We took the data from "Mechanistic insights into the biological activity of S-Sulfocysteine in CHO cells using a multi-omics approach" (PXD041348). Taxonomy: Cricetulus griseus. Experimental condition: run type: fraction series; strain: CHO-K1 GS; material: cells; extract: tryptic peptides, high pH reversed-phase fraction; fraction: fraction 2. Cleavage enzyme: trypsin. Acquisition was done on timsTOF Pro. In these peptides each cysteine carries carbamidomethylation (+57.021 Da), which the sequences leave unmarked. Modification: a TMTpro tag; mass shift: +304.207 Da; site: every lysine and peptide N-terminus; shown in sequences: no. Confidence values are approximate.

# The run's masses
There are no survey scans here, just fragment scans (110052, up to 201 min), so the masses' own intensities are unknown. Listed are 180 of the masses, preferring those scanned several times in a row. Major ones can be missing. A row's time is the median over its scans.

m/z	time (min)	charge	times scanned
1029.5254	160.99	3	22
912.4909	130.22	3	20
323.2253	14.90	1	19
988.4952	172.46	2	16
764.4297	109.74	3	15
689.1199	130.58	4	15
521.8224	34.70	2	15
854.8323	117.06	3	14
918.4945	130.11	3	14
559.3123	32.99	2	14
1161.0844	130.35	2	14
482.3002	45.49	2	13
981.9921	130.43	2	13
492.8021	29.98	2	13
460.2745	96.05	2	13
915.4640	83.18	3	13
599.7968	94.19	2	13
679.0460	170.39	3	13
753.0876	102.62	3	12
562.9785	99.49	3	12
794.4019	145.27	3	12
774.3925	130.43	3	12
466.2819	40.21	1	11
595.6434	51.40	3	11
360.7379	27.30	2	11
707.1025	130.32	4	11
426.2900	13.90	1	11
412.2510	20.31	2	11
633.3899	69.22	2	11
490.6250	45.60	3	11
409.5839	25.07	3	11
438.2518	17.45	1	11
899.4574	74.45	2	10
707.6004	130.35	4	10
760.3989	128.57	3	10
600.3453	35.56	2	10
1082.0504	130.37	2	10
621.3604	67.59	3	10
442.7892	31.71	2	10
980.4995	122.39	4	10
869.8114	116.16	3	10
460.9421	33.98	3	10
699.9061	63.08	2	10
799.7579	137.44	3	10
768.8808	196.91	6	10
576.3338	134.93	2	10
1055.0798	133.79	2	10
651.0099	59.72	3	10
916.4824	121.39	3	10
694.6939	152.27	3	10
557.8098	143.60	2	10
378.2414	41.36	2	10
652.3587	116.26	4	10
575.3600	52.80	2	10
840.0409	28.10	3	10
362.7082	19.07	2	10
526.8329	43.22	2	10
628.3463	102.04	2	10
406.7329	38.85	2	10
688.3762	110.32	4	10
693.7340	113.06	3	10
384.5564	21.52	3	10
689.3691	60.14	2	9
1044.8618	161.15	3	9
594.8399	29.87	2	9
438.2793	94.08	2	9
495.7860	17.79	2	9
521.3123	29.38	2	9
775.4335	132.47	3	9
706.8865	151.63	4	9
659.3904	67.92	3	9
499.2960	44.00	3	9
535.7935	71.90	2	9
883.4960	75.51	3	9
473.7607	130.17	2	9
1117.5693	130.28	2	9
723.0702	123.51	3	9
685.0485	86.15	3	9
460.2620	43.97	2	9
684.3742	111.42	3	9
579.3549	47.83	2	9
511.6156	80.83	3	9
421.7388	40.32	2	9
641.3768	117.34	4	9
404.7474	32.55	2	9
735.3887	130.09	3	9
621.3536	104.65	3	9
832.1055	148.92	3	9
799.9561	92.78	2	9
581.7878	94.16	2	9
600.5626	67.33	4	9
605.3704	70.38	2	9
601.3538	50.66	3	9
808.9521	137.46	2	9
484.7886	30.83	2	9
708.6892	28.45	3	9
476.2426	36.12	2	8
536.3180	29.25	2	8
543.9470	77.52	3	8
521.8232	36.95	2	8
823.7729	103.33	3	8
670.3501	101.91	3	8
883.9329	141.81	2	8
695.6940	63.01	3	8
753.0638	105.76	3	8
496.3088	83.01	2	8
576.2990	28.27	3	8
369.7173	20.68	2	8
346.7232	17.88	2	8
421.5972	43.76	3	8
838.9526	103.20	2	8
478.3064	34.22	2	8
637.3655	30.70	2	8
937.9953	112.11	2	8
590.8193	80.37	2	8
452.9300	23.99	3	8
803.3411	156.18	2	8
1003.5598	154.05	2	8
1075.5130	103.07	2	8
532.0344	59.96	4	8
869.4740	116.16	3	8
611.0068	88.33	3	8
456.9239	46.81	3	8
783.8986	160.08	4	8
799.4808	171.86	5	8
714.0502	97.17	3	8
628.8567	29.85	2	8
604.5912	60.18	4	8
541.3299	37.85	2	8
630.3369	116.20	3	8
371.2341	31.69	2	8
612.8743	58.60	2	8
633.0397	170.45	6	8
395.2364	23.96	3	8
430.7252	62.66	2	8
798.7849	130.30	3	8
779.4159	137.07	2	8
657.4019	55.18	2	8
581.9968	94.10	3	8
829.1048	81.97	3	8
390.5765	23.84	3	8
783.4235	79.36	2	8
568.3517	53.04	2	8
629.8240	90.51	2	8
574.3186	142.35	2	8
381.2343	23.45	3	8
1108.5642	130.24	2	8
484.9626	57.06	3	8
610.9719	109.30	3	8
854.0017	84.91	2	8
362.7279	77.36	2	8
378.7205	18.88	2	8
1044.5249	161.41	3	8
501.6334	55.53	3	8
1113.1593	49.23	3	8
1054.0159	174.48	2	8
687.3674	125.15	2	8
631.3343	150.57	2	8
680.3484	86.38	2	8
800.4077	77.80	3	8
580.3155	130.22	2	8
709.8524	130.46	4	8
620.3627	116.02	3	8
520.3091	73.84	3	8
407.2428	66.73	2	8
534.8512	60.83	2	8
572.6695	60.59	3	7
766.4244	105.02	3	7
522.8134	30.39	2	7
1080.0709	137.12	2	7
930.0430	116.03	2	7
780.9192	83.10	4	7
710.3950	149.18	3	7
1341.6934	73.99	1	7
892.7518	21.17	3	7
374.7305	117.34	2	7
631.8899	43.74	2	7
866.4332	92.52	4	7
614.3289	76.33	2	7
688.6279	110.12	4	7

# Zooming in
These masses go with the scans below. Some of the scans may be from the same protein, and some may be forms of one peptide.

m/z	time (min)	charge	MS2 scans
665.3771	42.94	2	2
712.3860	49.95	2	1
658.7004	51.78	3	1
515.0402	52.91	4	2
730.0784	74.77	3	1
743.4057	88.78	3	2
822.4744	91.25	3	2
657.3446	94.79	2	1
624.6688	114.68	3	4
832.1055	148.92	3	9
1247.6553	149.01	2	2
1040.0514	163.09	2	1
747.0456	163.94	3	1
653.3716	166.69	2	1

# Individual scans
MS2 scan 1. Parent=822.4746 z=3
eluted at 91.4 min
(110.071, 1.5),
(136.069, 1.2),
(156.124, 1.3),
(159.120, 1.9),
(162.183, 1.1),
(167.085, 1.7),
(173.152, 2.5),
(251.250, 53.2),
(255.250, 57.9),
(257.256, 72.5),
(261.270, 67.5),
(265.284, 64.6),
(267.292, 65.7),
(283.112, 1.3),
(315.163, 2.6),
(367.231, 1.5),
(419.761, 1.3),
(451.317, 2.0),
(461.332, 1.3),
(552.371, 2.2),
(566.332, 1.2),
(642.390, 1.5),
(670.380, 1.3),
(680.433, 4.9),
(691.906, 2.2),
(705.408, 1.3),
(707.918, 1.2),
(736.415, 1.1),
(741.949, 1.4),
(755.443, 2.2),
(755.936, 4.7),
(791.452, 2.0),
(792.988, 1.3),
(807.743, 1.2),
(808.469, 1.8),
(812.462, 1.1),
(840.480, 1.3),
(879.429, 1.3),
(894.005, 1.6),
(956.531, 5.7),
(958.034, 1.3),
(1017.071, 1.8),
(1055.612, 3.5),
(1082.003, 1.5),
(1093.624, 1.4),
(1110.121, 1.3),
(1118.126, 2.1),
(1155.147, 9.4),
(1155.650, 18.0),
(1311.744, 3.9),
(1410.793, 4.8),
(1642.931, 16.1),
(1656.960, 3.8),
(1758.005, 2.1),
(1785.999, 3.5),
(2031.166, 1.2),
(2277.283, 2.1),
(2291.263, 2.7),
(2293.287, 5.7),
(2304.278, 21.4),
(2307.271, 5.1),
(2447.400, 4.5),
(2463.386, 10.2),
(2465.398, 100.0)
Identified fragments: 451.317 is y1, 552.371 is y2, 680.433 is y3, 956.531 is y5, 1055.612 is y6, 879.429 is b6, 1311.744 is b7, 1410.793 is b8, 755.443 is b9²⁺, 1656.960 is b10, 1785.999 is b11, 791.452 is y4-H2O, 1758.005 is a11
Peptide call: EAGTTDKVVFEQTK
Estimated probability: 90%
Protein: Triosephosphate isomerase (A0A8C2N272)

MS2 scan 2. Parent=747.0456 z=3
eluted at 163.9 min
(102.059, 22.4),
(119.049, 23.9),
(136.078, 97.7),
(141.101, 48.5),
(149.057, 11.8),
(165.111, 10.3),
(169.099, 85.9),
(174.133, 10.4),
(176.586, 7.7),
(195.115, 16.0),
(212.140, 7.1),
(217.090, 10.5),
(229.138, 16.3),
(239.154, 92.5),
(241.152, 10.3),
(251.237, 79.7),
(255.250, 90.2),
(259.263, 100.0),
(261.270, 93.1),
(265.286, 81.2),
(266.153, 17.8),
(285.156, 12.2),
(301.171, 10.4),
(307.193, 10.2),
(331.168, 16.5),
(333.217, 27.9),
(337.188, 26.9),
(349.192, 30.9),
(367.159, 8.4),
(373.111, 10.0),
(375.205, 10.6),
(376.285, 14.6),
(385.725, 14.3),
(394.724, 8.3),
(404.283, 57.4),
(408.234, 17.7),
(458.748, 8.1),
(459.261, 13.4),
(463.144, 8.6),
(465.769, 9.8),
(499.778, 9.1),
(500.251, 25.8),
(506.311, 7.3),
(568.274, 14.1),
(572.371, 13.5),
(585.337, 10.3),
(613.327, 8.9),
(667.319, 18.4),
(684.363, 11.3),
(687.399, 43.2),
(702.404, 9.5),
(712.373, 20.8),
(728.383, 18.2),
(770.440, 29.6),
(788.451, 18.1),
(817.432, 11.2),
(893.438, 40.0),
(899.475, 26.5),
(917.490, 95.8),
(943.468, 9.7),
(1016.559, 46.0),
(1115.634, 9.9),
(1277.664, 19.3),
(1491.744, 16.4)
Identified fragments: 893.438 is y8, 404.283 is b1, 572.371 is b3, 687.399 is b4, 788.451 is b5, 917.490 is b6, 1016.559 is b7, 1115.634 is b8, 770.440 is b5-H2O, 899.475 is b6-H2O, 376.285 is a1, 337.188 is int. APPA, 500.251 is int. PPAAY, 136.078 is Y immonium
Peptide call: VPADTEVVCAPPAAYIDF
Estimated probability: 90%
Protein: Triosephosphate isomerase (A0A8C2N272)

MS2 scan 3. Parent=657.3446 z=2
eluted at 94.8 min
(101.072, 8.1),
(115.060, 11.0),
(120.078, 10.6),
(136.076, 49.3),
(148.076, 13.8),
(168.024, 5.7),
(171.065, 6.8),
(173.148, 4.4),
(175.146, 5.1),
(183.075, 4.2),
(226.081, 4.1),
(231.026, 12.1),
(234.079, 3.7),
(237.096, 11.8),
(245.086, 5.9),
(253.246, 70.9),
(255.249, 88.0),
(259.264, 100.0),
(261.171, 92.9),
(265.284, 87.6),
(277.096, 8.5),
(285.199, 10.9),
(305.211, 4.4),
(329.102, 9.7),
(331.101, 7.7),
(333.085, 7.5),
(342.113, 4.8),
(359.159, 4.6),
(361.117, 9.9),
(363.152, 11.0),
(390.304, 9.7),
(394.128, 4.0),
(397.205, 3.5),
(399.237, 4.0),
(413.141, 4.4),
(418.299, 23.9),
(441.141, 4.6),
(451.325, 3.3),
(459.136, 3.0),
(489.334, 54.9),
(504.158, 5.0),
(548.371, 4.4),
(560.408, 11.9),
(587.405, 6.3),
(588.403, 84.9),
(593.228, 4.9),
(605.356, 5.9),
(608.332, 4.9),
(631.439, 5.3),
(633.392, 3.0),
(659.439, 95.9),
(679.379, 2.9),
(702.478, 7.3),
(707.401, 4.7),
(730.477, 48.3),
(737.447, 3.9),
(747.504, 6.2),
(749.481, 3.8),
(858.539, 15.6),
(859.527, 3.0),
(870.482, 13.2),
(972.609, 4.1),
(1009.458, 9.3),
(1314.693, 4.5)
Identified fragments: 342.113 is y2, 418.299 is b1, 489.334 is b2, 588.403 is b3, 659.439 is b4, 730.477 is b5, 858.539 is b6, 390.304 is a1, 560.408 is a3, 702.478 is a5, 101.072 is Q immonium, 136.076 is Y immonium
Peptide call: IAVAAQNCY
Estimated probability: 99%
Protein: Triosephosphate isomerase (A0A8C2N272)

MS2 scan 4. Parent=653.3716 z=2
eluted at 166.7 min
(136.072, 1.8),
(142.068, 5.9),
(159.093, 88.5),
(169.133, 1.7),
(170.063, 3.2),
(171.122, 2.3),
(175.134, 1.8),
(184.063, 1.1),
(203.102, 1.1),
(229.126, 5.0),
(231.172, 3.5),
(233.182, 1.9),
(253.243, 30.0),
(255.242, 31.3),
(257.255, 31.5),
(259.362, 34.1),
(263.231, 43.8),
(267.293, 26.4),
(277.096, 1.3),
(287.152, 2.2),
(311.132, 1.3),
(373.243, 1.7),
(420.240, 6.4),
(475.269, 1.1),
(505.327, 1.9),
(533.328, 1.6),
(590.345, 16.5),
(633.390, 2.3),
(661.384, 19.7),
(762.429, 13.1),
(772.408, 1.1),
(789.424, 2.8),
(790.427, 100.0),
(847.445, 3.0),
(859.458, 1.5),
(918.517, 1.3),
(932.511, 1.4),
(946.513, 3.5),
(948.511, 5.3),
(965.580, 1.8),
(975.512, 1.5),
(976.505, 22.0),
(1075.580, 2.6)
Identified fragments: 231.172 is y2, 420.240 is b1, 533.328 is b2, 590.345 is b3, 661.384 is b4, 790.427 is b5, 976.505 is b6, 1075.580 is b7, 772.408 is b5-H2O, 505.327 is a2, 633.390 is a4, 762.429 is a5, 948.511 is a6, 159.093 is W immonium
Peptide call: DLGAEWVVL
Estimated probability: 99%
Protein: Triosephosphate isomerase (A0A8C2N272)

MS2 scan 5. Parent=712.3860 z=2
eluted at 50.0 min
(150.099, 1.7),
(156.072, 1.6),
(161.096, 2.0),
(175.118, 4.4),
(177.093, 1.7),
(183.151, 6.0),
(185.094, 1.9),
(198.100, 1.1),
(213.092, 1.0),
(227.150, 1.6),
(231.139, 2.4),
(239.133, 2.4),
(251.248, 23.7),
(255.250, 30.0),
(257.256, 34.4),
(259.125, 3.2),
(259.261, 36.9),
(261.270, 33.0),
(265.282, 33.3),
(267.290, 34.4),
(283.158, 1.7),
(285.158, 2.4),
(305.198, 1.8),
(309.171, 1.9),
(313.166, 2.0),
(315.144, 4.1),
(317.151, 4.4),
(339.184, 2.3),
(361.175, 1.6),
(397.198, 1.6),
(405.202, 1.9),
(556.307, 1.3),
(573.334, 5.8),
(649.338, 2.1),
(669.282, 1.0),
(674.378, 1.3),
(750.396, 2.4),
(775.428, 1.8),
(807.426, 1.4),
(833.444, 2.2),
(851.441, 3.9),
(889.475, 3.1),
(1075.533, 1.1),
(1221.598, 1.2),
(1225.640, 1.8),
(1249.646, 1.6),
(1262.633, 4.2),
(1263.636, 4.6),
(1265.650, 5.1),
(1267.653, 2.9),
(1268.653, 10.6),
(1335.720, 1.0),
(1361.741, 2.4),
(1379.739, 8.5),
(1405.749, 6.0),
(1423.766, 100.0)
Identified fragments: 175.118 is y1, 573.334 is y5, 674.378 is y6, 775.428 is y7, 889.475 is y8, 649.338 is b3, 750.396 is b4, 851.441 is b5, 1249.646 is b9, 556.307 is y5-NH3, 833.444 is b5-H2O, 1423.766 is precursor
Peptide call: TENTTPITSR
Estimated probability: 90%
Protein: Nucleoside diphosphate-linked moiety X motif 6 (I79_014240, G3HTL2)

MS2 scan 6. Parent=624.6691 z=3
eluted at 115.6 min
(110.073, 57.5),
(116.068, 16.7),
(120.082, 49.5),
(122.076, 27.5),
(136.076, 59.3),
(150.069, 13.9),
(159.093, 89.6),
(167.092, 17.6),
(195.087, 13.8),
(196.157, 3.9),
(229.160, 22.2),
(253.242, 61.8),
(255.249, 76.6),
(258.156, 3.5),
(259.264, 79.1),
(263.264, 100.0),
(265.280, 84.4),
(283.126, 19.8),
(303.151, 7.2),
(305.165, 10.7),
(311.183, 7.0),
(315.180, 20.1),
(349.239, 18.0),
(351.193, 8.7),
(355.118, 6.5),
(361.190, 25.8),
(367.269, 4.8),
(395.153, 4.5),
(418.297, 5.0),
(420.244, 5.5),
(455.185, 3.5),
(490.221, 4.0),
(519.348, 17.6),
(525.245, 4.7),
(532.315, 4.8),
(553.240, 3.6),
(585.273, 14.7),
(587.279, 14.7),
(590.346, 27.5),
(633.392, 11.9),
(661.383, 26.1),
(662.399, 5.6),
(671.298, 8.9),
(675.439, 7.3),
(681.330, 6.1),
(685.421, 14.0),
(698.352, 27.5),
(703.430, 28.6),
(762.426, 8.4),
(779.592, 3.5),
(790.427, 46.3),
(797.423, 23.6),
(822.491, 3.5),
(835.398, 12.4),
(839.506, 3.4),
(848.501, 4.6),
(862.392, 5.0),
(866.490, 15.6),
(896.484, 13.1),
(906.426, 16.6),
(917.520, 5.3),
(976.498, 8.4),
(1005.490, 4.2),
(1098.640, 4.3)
Relative to scan 4, the neutral mass is about 566.26 Da heavier. Shared peaks include that scan's b1, b3, b4, b5 and b6. Moved by the same mass: scan 4's y2 to 797.423 (y7 here).
Identified fragments: 585.273 is y5, 698.352 is y6, 797.423 is y7, 896.484 is y8, 420.244 is b1, 590.346 is b3, 661.383 is b4, 790.427 is b5, 976.498 is b6, 681.330 is y6-NH3, 633.392 is a4, 762.426 is a5, 110.073 is H immonium, 159.093 is W immonium
Peptide call: DLGAEWVVLGHSER
Estimated probability: 95%
Protein: Triosephosphate isomerase (A0A8C2N272)
Probable second peptide in the scan: ITPSYVAFTPEGER, 3+, precursor 624.33. Ions: 490.221 is y4, 519.348 is b2, 587.279 is y5, 703.430 is b4, 835.398 is y7, 866.490 is b5, 906.426 is y8

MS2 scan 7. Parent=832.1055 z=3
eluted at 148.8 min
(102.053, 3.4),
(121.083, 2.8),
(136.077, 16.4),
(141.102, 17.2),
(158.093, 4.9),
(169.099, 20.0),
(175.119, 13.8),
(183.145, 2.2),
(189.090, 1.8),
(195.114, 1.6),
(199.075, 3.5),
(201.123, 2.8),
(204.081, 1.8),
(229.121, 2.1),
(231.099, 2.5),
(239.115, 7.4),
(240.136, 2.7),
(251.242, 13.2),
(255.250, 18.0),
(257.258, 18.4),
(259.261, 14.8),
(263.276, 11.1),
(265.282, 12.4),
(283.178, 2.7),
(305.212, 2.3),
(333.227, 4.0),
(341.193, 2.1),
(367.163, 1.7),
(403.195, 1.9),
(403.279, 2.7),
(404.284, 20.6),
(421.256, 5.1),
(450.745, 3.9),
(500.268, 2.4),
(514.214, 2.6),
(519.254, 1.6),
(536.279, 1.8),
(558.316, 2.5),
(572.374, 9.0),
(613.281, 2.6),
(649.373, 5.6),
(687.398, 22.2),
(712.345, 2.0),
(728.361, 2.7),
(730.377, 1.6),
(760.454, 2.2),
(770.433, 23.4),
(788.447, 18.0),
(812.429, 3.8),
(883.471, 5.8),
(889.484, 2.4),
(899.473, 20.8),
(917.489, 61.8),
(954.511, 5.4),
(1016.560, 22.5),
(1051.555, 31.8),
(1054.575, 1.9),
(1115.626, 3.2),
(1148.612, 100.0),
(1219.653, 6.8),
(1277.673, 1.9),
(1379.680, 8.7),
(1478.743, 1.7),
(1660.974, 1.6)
Compared with scan 2, this peptide measures about 255.18 Da heavier. Recurring here: scan 2's b1, b3, b4, b5, b6, b7 and b8. Moved by the same mass: scan 2's y8 to 1148.612 (y10 here).
Identified fragments: 175.119 is y1, 421.256 is y3, 536.279 is y4, 649.373 is y5, 812.429 is y6, 883.471 is y7, 954.511 is y8, 1051.555 is y9, 1148.612 is y10, 1219.653 is y11, 1379.680 is y12, 1478.743 is y13, 404.284 is b1, 572.374 is b3, 687.398 is b4, 788.447 is b5, 917.489 is b6, 1016.560 is b7, 1115.626 is b8, 158.093 is y1-NH3, 519.254 is y4-NH3, 770.433 is b5-H2O, 899.473 is b6-H2O, 760.454 is a5, 141.102 is int. PA-CO, 169.099 is int. PA, 195.114 is int. PP, 231.099 is int. TE, 240.136 is int. PAA, 403.195 is int. PAAY, 514.214 is int. PADTE, 613.281 is int. PADTEV, 136.077 is Y immonium, 305.212 is cleaved tag
Peptide call: VPADTEVVCAPPAAYIDFVR
Estimated probability: 99%
Protein: Triosephosphate isomerase (A0A8C2N272)

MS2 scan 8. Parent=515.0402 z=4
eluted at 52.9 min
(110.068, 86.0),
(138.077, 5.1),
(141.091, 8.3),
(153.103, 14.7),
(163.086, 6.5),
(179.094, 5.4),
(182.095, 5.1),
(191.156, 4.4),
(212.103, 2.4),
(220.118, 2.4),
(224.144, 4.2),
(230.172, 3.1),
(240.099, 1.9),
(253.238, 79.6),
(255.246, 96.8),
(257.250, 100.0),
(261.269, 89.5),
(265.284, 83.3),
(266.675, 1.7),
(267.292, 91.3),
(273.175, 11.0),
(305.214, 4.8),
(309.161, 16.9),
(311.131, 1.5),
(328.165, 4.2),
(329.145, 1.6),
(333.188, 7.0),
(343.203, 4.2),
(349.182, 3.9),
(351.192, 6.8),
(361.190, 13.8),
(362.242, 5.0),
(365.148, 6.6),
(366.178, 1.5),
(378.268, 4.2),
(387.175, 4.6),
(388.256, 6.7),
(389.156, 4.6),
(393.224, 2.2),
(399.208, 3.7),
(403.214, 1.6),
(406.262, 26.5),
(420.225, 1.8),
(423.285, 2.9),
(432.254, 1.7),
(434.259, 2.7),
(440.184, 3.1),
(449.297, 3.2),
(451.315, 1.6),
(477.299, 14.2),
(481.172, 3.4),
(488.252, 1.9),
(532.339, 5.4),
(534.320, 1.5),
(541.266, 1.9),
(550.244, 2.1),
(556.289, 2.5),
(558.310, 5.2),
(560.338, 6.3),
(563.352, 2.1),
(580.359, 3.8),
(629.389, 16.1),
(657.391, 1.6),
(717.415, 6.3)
Identified fragments: 451.315 is y1, 580.359 is y2, 717.415 is y3, 406.262 is b1, 477.299 is b2, 560.338 is b3, 657.391 is b4, 378.268 is a1, 449.297 is a2, 532.339 is a3, 305.214 is cleaved tag
Peptide call: TAT(-h2o)PQQAQEVHEK
Estimated probability: 30%
Protein: Triosephosphate isomerase (A0A8C2N272), if the peptide is right

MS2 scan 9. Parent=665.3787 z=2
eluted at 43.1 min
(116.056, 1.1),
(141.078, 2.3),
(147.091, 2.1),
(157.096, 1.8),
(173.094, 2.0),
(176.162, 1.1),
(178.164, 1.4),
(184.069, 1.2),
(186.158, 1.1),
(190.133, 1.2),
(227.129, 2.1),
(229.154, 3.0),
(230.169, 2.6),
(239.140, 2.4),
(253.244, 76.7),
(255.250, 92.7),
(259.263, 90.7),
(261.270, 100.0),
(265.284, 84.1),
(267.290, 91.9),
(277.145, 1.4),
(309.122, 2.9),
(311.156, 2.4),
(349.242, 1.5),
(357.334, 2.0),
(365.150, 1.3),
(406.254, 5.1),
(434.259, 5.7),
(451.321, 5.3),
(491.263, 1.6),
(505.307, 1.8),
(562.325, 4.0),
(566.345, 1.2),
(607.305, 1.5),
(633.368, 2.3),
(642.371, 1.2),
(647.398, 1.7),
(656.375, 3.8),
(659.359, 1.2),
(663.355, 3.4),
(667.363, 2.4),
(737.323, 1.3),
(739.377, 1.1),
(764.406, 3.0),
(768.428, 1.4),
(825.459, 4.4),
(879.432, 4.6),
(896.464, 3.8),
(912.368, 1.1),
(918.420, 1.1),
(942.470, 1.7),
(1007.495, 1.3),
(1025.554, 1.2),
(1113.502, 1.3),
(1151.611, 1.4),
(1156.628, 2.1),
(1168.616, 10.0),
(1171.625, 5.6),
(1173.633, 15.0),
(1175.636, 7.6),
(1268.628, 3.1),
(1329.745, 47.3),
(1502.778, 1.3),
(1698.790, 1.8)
Identified fragments: 451.321 is y1, 566.345 is y2, 768.428 is y4, 825.459 is y5, 434.259 is b1, 562.325 is b3, 663.355 is b4, 764.406 is b5, 879.432 is b6, 406.254 is a1, 656.375 is precursor-H2O²⁺, 1329.745 is precursor
Peptide call: EAGTTDK
Estimated probability: 90%
Protein: Triosephosphate isomerase (A0A8C2N272)

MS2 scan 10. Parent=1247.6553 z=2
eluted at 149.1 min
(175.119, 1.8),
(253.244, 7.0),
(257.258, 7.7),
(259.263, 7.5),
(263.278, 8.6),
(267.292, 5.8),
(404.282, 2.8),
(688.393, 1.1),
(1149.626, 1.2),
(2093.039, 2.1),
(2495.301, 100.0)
Identified fragments: 175.119 is y1, 404.282 is b1
Peptide call: VPADTEVVCAPPAAYIDFVR
Estimated probability: 60%
Protein: Triosephosphate isomerase (A0A8C2N272), if the peptide is right

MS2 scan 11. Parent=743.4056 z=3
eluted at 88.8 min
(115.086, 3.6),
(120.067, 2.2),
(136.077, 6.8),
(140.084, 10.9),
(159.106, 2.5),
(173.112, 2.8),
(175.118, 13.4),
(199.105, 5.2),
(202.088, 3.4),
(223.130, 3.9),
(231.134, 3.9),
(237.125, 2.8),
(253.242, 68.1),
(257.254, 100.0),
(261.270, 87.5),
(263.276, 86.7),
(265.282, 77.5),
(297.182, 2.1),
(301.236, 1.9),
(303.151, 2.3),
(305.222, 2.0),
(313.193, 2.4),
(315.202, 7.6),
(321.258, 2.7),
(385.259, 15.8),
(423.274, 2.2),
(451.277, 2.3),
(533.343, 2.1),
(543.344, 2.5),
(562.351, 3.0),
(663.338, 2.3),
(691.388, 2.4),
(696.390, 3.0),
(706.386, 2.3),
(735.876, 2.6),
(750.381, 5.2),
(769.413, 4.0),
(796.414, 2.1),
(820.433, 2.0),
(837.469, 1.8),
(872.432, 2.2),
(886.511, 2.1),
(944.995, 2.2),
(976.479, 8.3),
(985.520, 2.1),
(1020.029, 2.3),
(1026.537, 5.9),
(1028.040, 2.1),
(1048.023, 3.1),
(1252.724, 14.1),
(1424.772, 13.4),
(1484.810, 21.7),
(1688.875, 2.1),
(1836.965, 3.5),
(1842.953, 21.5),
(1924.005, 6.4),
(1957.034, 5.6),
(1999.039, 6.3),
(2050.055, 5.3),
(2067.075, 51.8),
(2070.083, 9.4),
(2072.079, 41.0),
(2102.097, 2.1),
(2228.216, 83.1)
Identified fragments: 175.118 is y1, 385.259 is y3, 663.338 is y5, 750.381 is y6, 976.479 is y8, 769.413 is y10²⁺, 1836.965 is y13, 562.351 is b3, 691.388 is b4, 820.433 is b5, 1252.724 is b6, 1957.034 is b12, 696.390 is y9-NH3²⁺, 136.077 is Y immonium
Peptide call: SGLEEKPESYDIPR
Estimated probability: 90%
Protein: Cytochrome c oxidase assembly protein 15 (LOC100751499, G3IBW2)

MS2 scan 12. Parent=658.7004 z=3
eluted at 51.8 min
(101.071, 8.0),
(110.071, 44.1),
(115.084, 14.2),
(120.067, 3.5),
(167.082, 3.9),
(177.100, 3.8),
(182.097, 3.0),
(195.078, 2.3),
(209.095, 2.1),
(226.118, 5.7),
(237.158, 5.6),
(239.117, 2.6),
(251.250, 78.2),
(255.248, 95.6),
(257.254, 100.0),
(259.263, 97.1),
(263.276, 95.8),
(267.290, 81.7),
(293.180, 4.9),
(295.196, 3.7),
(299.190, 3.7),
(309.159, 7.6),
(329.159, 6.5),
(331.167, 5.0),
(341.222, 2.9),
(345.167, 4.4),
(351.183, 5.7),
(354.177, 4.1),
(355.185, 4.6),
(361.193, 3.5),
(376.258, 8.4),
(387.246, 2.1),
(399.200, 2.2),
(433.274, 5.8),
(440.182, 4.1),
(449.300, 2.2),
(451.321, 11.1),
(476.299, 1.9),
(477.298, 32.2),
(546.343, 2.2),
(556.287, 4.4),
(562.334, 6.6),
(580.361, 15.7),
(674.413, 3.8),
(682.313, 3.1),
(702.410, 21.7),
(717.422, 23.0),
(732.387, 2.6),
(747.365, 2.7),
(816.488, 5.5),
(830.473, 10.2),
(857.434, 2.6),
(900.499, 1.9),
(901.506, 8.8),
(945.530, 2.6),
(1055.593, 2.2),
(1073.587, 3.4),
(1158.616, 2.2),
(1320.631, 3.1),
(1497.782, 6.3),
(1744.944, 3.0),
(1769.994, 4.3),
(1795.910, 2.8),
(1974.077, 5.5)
Identified fragments: 451.321 is y1, 580.361 is y2, 717.422 is y3, 816.488 is y4, 945.530 is y5, 1073.587 is y6, 1497.782 is y10, 477.298 is b2, 702.410 is b4, 830.473 is b5, 901.506 is b6, 1158.616 is b8, 449.300 is a2, 674.413 is a4, 1974.077 is precursor, 354.177 is int. PQQ, 682.313 is int. PQQAQE, 101.071 is Q immonium, 110.071 is H immonium
Peptide call: ATPQQAQEVHEK
Estimated probability: 99%
Protein: Triosephosphate isomerase (A0A8C2N272)

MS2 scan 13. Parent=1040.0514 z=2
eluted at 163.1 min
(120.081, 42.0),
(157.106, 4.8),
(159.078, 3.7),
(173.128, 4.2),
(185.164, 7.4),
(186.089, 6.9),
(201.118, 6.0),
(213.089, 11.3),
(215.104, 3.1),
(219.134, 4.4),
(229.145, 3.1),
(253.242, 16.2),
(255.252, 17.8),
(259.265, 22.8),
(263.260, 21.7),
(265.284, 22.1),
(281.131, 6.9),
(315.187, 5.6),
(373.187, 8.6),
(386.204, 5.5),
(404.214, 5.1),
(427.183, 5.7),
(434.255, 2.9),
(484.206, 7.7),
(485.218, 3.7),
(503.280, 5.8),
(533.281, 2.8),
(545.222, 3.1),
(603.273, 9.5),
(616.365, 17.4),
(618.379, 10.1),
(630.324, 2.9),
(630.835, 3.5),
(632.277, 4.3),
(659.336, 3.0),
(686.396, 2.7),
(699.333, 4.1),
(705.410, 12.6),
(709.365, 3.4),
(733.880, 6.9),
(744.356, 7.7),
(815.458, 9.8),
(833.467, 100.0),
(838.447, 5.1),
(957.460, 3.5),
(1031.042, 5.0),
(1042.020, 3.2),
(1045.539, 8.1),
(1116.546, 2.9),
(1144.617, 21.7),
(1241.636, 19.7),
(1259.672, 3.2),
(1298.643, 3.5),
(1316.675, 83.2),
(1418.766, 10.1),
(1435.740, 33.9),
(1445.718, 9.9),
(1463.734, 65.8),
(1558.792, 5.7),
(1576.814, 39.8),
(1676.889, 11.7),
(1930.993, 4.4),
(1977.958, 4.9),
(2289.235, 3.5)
Identified fragments: 219.134 is y2, 404.214 is y5, 503.280 is y6, 616.365 is y7, 434.255 is b1, 618.379 is b3, 705.410 is b4, 833.467 is b5, 1045.539 is b7, 1144.617 is b8, 1316.675 is b10, 1463.734 is b11, 1576.814 is b12, 386.204 is y5-H2O, 815.458 is b5-H2O, 1241.636 is b9-H2O, 1298.643 is b10-H2O, 1445.718 is b11-H2O, 1558.792 is b12-H2O, 1930.993 is b17-NH3, 1435.740 is a11, 1031.042 is precursor-H2O²⁺, 159.078 is int. AS, 186.089 is int. GGA, 213.089 is int. PD, 215.104 is int. DV, 427.183 is int. PDVD, 484.206 is int. PDVDG, 120.081 is F immonium
Peptide call: ELASQPDVDGFLVGGASL
Estimated probability: 99%
Protein: Triosephosphate isomerase (A0A8C2N272)

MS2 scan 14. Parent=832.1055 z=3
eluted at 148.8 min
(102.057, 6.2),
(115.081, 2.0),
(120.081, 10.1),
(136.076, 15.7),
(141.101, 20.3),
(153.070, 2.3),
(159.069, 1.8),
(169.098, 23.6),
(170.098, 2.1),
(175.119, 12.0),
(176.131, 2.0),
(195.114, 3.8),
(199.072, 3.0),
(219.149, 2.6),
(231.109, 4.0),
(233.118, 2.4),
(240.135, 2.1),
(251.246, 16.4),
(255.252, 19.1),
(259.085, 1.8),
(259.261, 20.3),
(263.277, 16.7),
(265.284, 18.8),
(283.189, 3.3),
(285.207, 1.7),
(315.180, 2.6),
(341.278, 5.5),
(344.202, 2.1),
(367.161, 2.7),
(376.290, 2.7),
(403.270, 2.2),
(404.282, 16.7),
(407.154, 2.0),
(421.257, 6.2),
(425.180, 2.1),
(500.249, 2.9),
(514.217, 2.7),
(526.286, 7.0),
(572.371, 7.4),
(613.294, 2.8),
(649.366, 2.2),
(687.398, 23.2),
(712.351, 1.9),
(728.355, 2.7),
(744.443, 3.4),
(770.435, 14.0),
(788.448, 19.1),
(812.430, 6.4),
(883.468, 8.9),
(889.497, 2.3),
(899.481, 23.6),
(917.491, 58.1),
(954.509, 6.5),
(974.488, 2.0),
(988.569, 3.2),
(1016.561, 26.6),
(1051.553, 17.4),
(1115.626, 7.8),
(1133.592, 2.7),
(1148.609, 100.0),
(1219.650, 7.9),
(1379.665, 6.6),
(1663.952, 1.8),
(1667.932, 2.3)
The same precursor as scan 7 and at about the same time. Shared peaks include that scan's y5, y6, y7, y8, y9, y10, y11 and y12.
Identified fragments: 175.119 is y1, 421.257 is y3, 649.366 is y5, 812.430 is y6, 883.468 is y7, 954.509 is y8, 1051.553 is y9, 526.286 is y9²⁺, 1148.609 is y10, 1219.650 is y11, 1379.665 is y12, 404.282 is b1, 572.371 is b3, 687.398 is b4, 788.448 is b5, 917.491 is b6, 1016.561 is b7, 1115.626 is b8, 770.435 is b5-H2O, 899.481 is b6-H2O, 376.290 is a1, 889.497 is a6, 988.569 is a7, 141.101 is int. PA-CO, 169.098 is int. PA, 195.114 is int. PP, 240.135 is int. PAA, 500.249 is int. PPAAY, 514.217 is int. PADTE, 120.081 is F immonium, 136.076 is Y immonium
Peptide call: VPADTEVVCAPPAAYIDFVR
Estimated probability: 99%
Protein: Triosephosphate isomerase (A0A8C2N272)

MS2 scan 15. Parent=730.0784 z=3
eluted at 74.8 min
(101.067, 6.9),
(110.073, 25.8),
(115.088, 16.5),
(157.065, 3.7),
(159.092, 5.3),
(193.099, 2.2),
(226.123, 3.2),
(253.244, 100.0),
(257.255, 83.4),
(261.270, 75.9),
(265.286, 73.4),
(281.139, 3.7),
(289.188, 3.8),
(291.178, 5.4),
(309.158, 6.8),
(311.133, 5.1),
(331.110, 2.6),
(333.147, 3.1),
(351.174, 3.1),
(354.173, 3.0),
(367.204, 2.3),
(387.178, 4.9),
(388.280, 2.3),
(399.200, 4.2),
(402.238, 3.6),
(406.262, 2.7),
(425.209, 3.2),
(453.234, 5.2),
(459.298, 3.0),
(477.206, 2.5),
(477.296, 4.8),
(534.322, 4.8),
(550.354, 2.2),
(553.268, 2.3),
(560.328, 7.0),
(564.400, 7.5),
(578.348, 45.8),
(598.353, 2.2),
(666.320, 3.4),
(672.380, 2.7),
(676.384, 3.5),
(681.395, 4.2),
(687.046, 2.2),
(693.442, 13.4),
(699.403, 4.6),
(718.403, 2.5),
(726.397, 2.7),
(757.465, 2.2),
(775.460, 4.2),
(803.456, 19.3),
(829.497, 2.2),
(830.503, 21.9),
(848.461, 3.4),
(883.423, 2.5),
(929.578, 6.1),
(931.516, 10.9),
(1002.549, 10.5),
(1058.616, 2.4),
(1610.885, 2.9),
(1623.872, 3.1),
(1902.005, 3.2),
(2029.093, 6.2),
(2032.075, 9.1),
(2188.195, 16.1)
Identified fragments: 564.400 is y2, 693.442 is y3, 830.503 is y4, 929.578 is y5, 1058.616 is y6, 1610.885 is y11, 406.262 is b1, 477.296 is b2, 578.348 is b3, 803.456 is b5, 931.516 is b6, 1002.549 is b7, 560.328 is b3-H2O, 550.354 is a3, 775.460 is a5, 553.268 is int. PQQAQ, 110.073 is H immonium
Peptide call: TATPQQAQEVHEKL
Estimated probability: 99%
Protein: Triosephosphate isomerase (A0A8C2N272)

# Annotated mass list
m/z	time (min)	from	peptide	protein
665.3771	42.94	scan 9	EAGTTDK	Triosephosphate isomerase (A0A8C2N272)
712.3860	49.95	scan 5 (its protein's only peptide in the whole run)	TENTTPITSR	Nucleoside diphosphate-linked moiety X motif 6 (G3HTL2) (rests on one peptide)
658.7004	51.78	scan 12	ATPQQAQEVHEK	Triosephosphate isomerase (A0A8C2N272)
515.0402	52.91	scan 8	TAT(-h2o)PQQAQEVHEK (only a guess)	Triosephosphate isomerase (A0A8C2N272), if the peptide is right
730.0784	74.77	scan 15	TATPQQAQEVHEKL	Triosephosphate isomerase (A0A8C2N272)
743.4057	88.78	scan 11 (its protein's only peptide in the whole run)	SGLEEKPESYDIPR	Cytochrome c oxidase assembly protein 15 (G3IBW2) (rests on one peptide)
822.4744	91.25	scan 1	EAGTTDKVVFEQTK	Triosephosphate isomerase (A0A8C2N272)
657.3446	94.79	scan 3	IAVAAQNCY	Triosephosphate isomerase (A0A8C2N272)
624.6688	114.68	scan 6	DLGAEWVVLGHSER	Triosephosphate isomerase (A0A8C2N272)
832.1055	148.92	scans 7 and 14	VPADTEVVCAPPAAYIDFVR	Triosephosphate isomerase (A0A8C2N272)
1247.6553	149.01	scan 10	VPADTEVVCAPPAAYIDFVR (uncertain)	Triosephosphate isomerase (A0A8C2N272), if the peptide is right
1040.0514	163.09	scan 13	ELASQPDVDGFLVGGASL	Triosephosphate isomerase (A0A8C2N272)
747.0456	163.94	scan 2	VPADTEVVCAPPAAYIDF	Triosephosphate isomerase (A0A8C2N272)
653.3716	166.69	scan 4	DLGAEWVVL	Triosephosphate isomerase (A0A8C2N272)

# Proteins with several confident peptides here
- Scans 1, 2, 3, 4, 6, 7, 9, 12, 13, 14 and 15: 10 peptides of Triosephosphate isomerase (A0A8C2N272). These scans cover residues 71-90, 97-105, 123-136, 173-186, 213-226 and 257-274 of its 286 residues. Scans 8 and 10 may belong here too.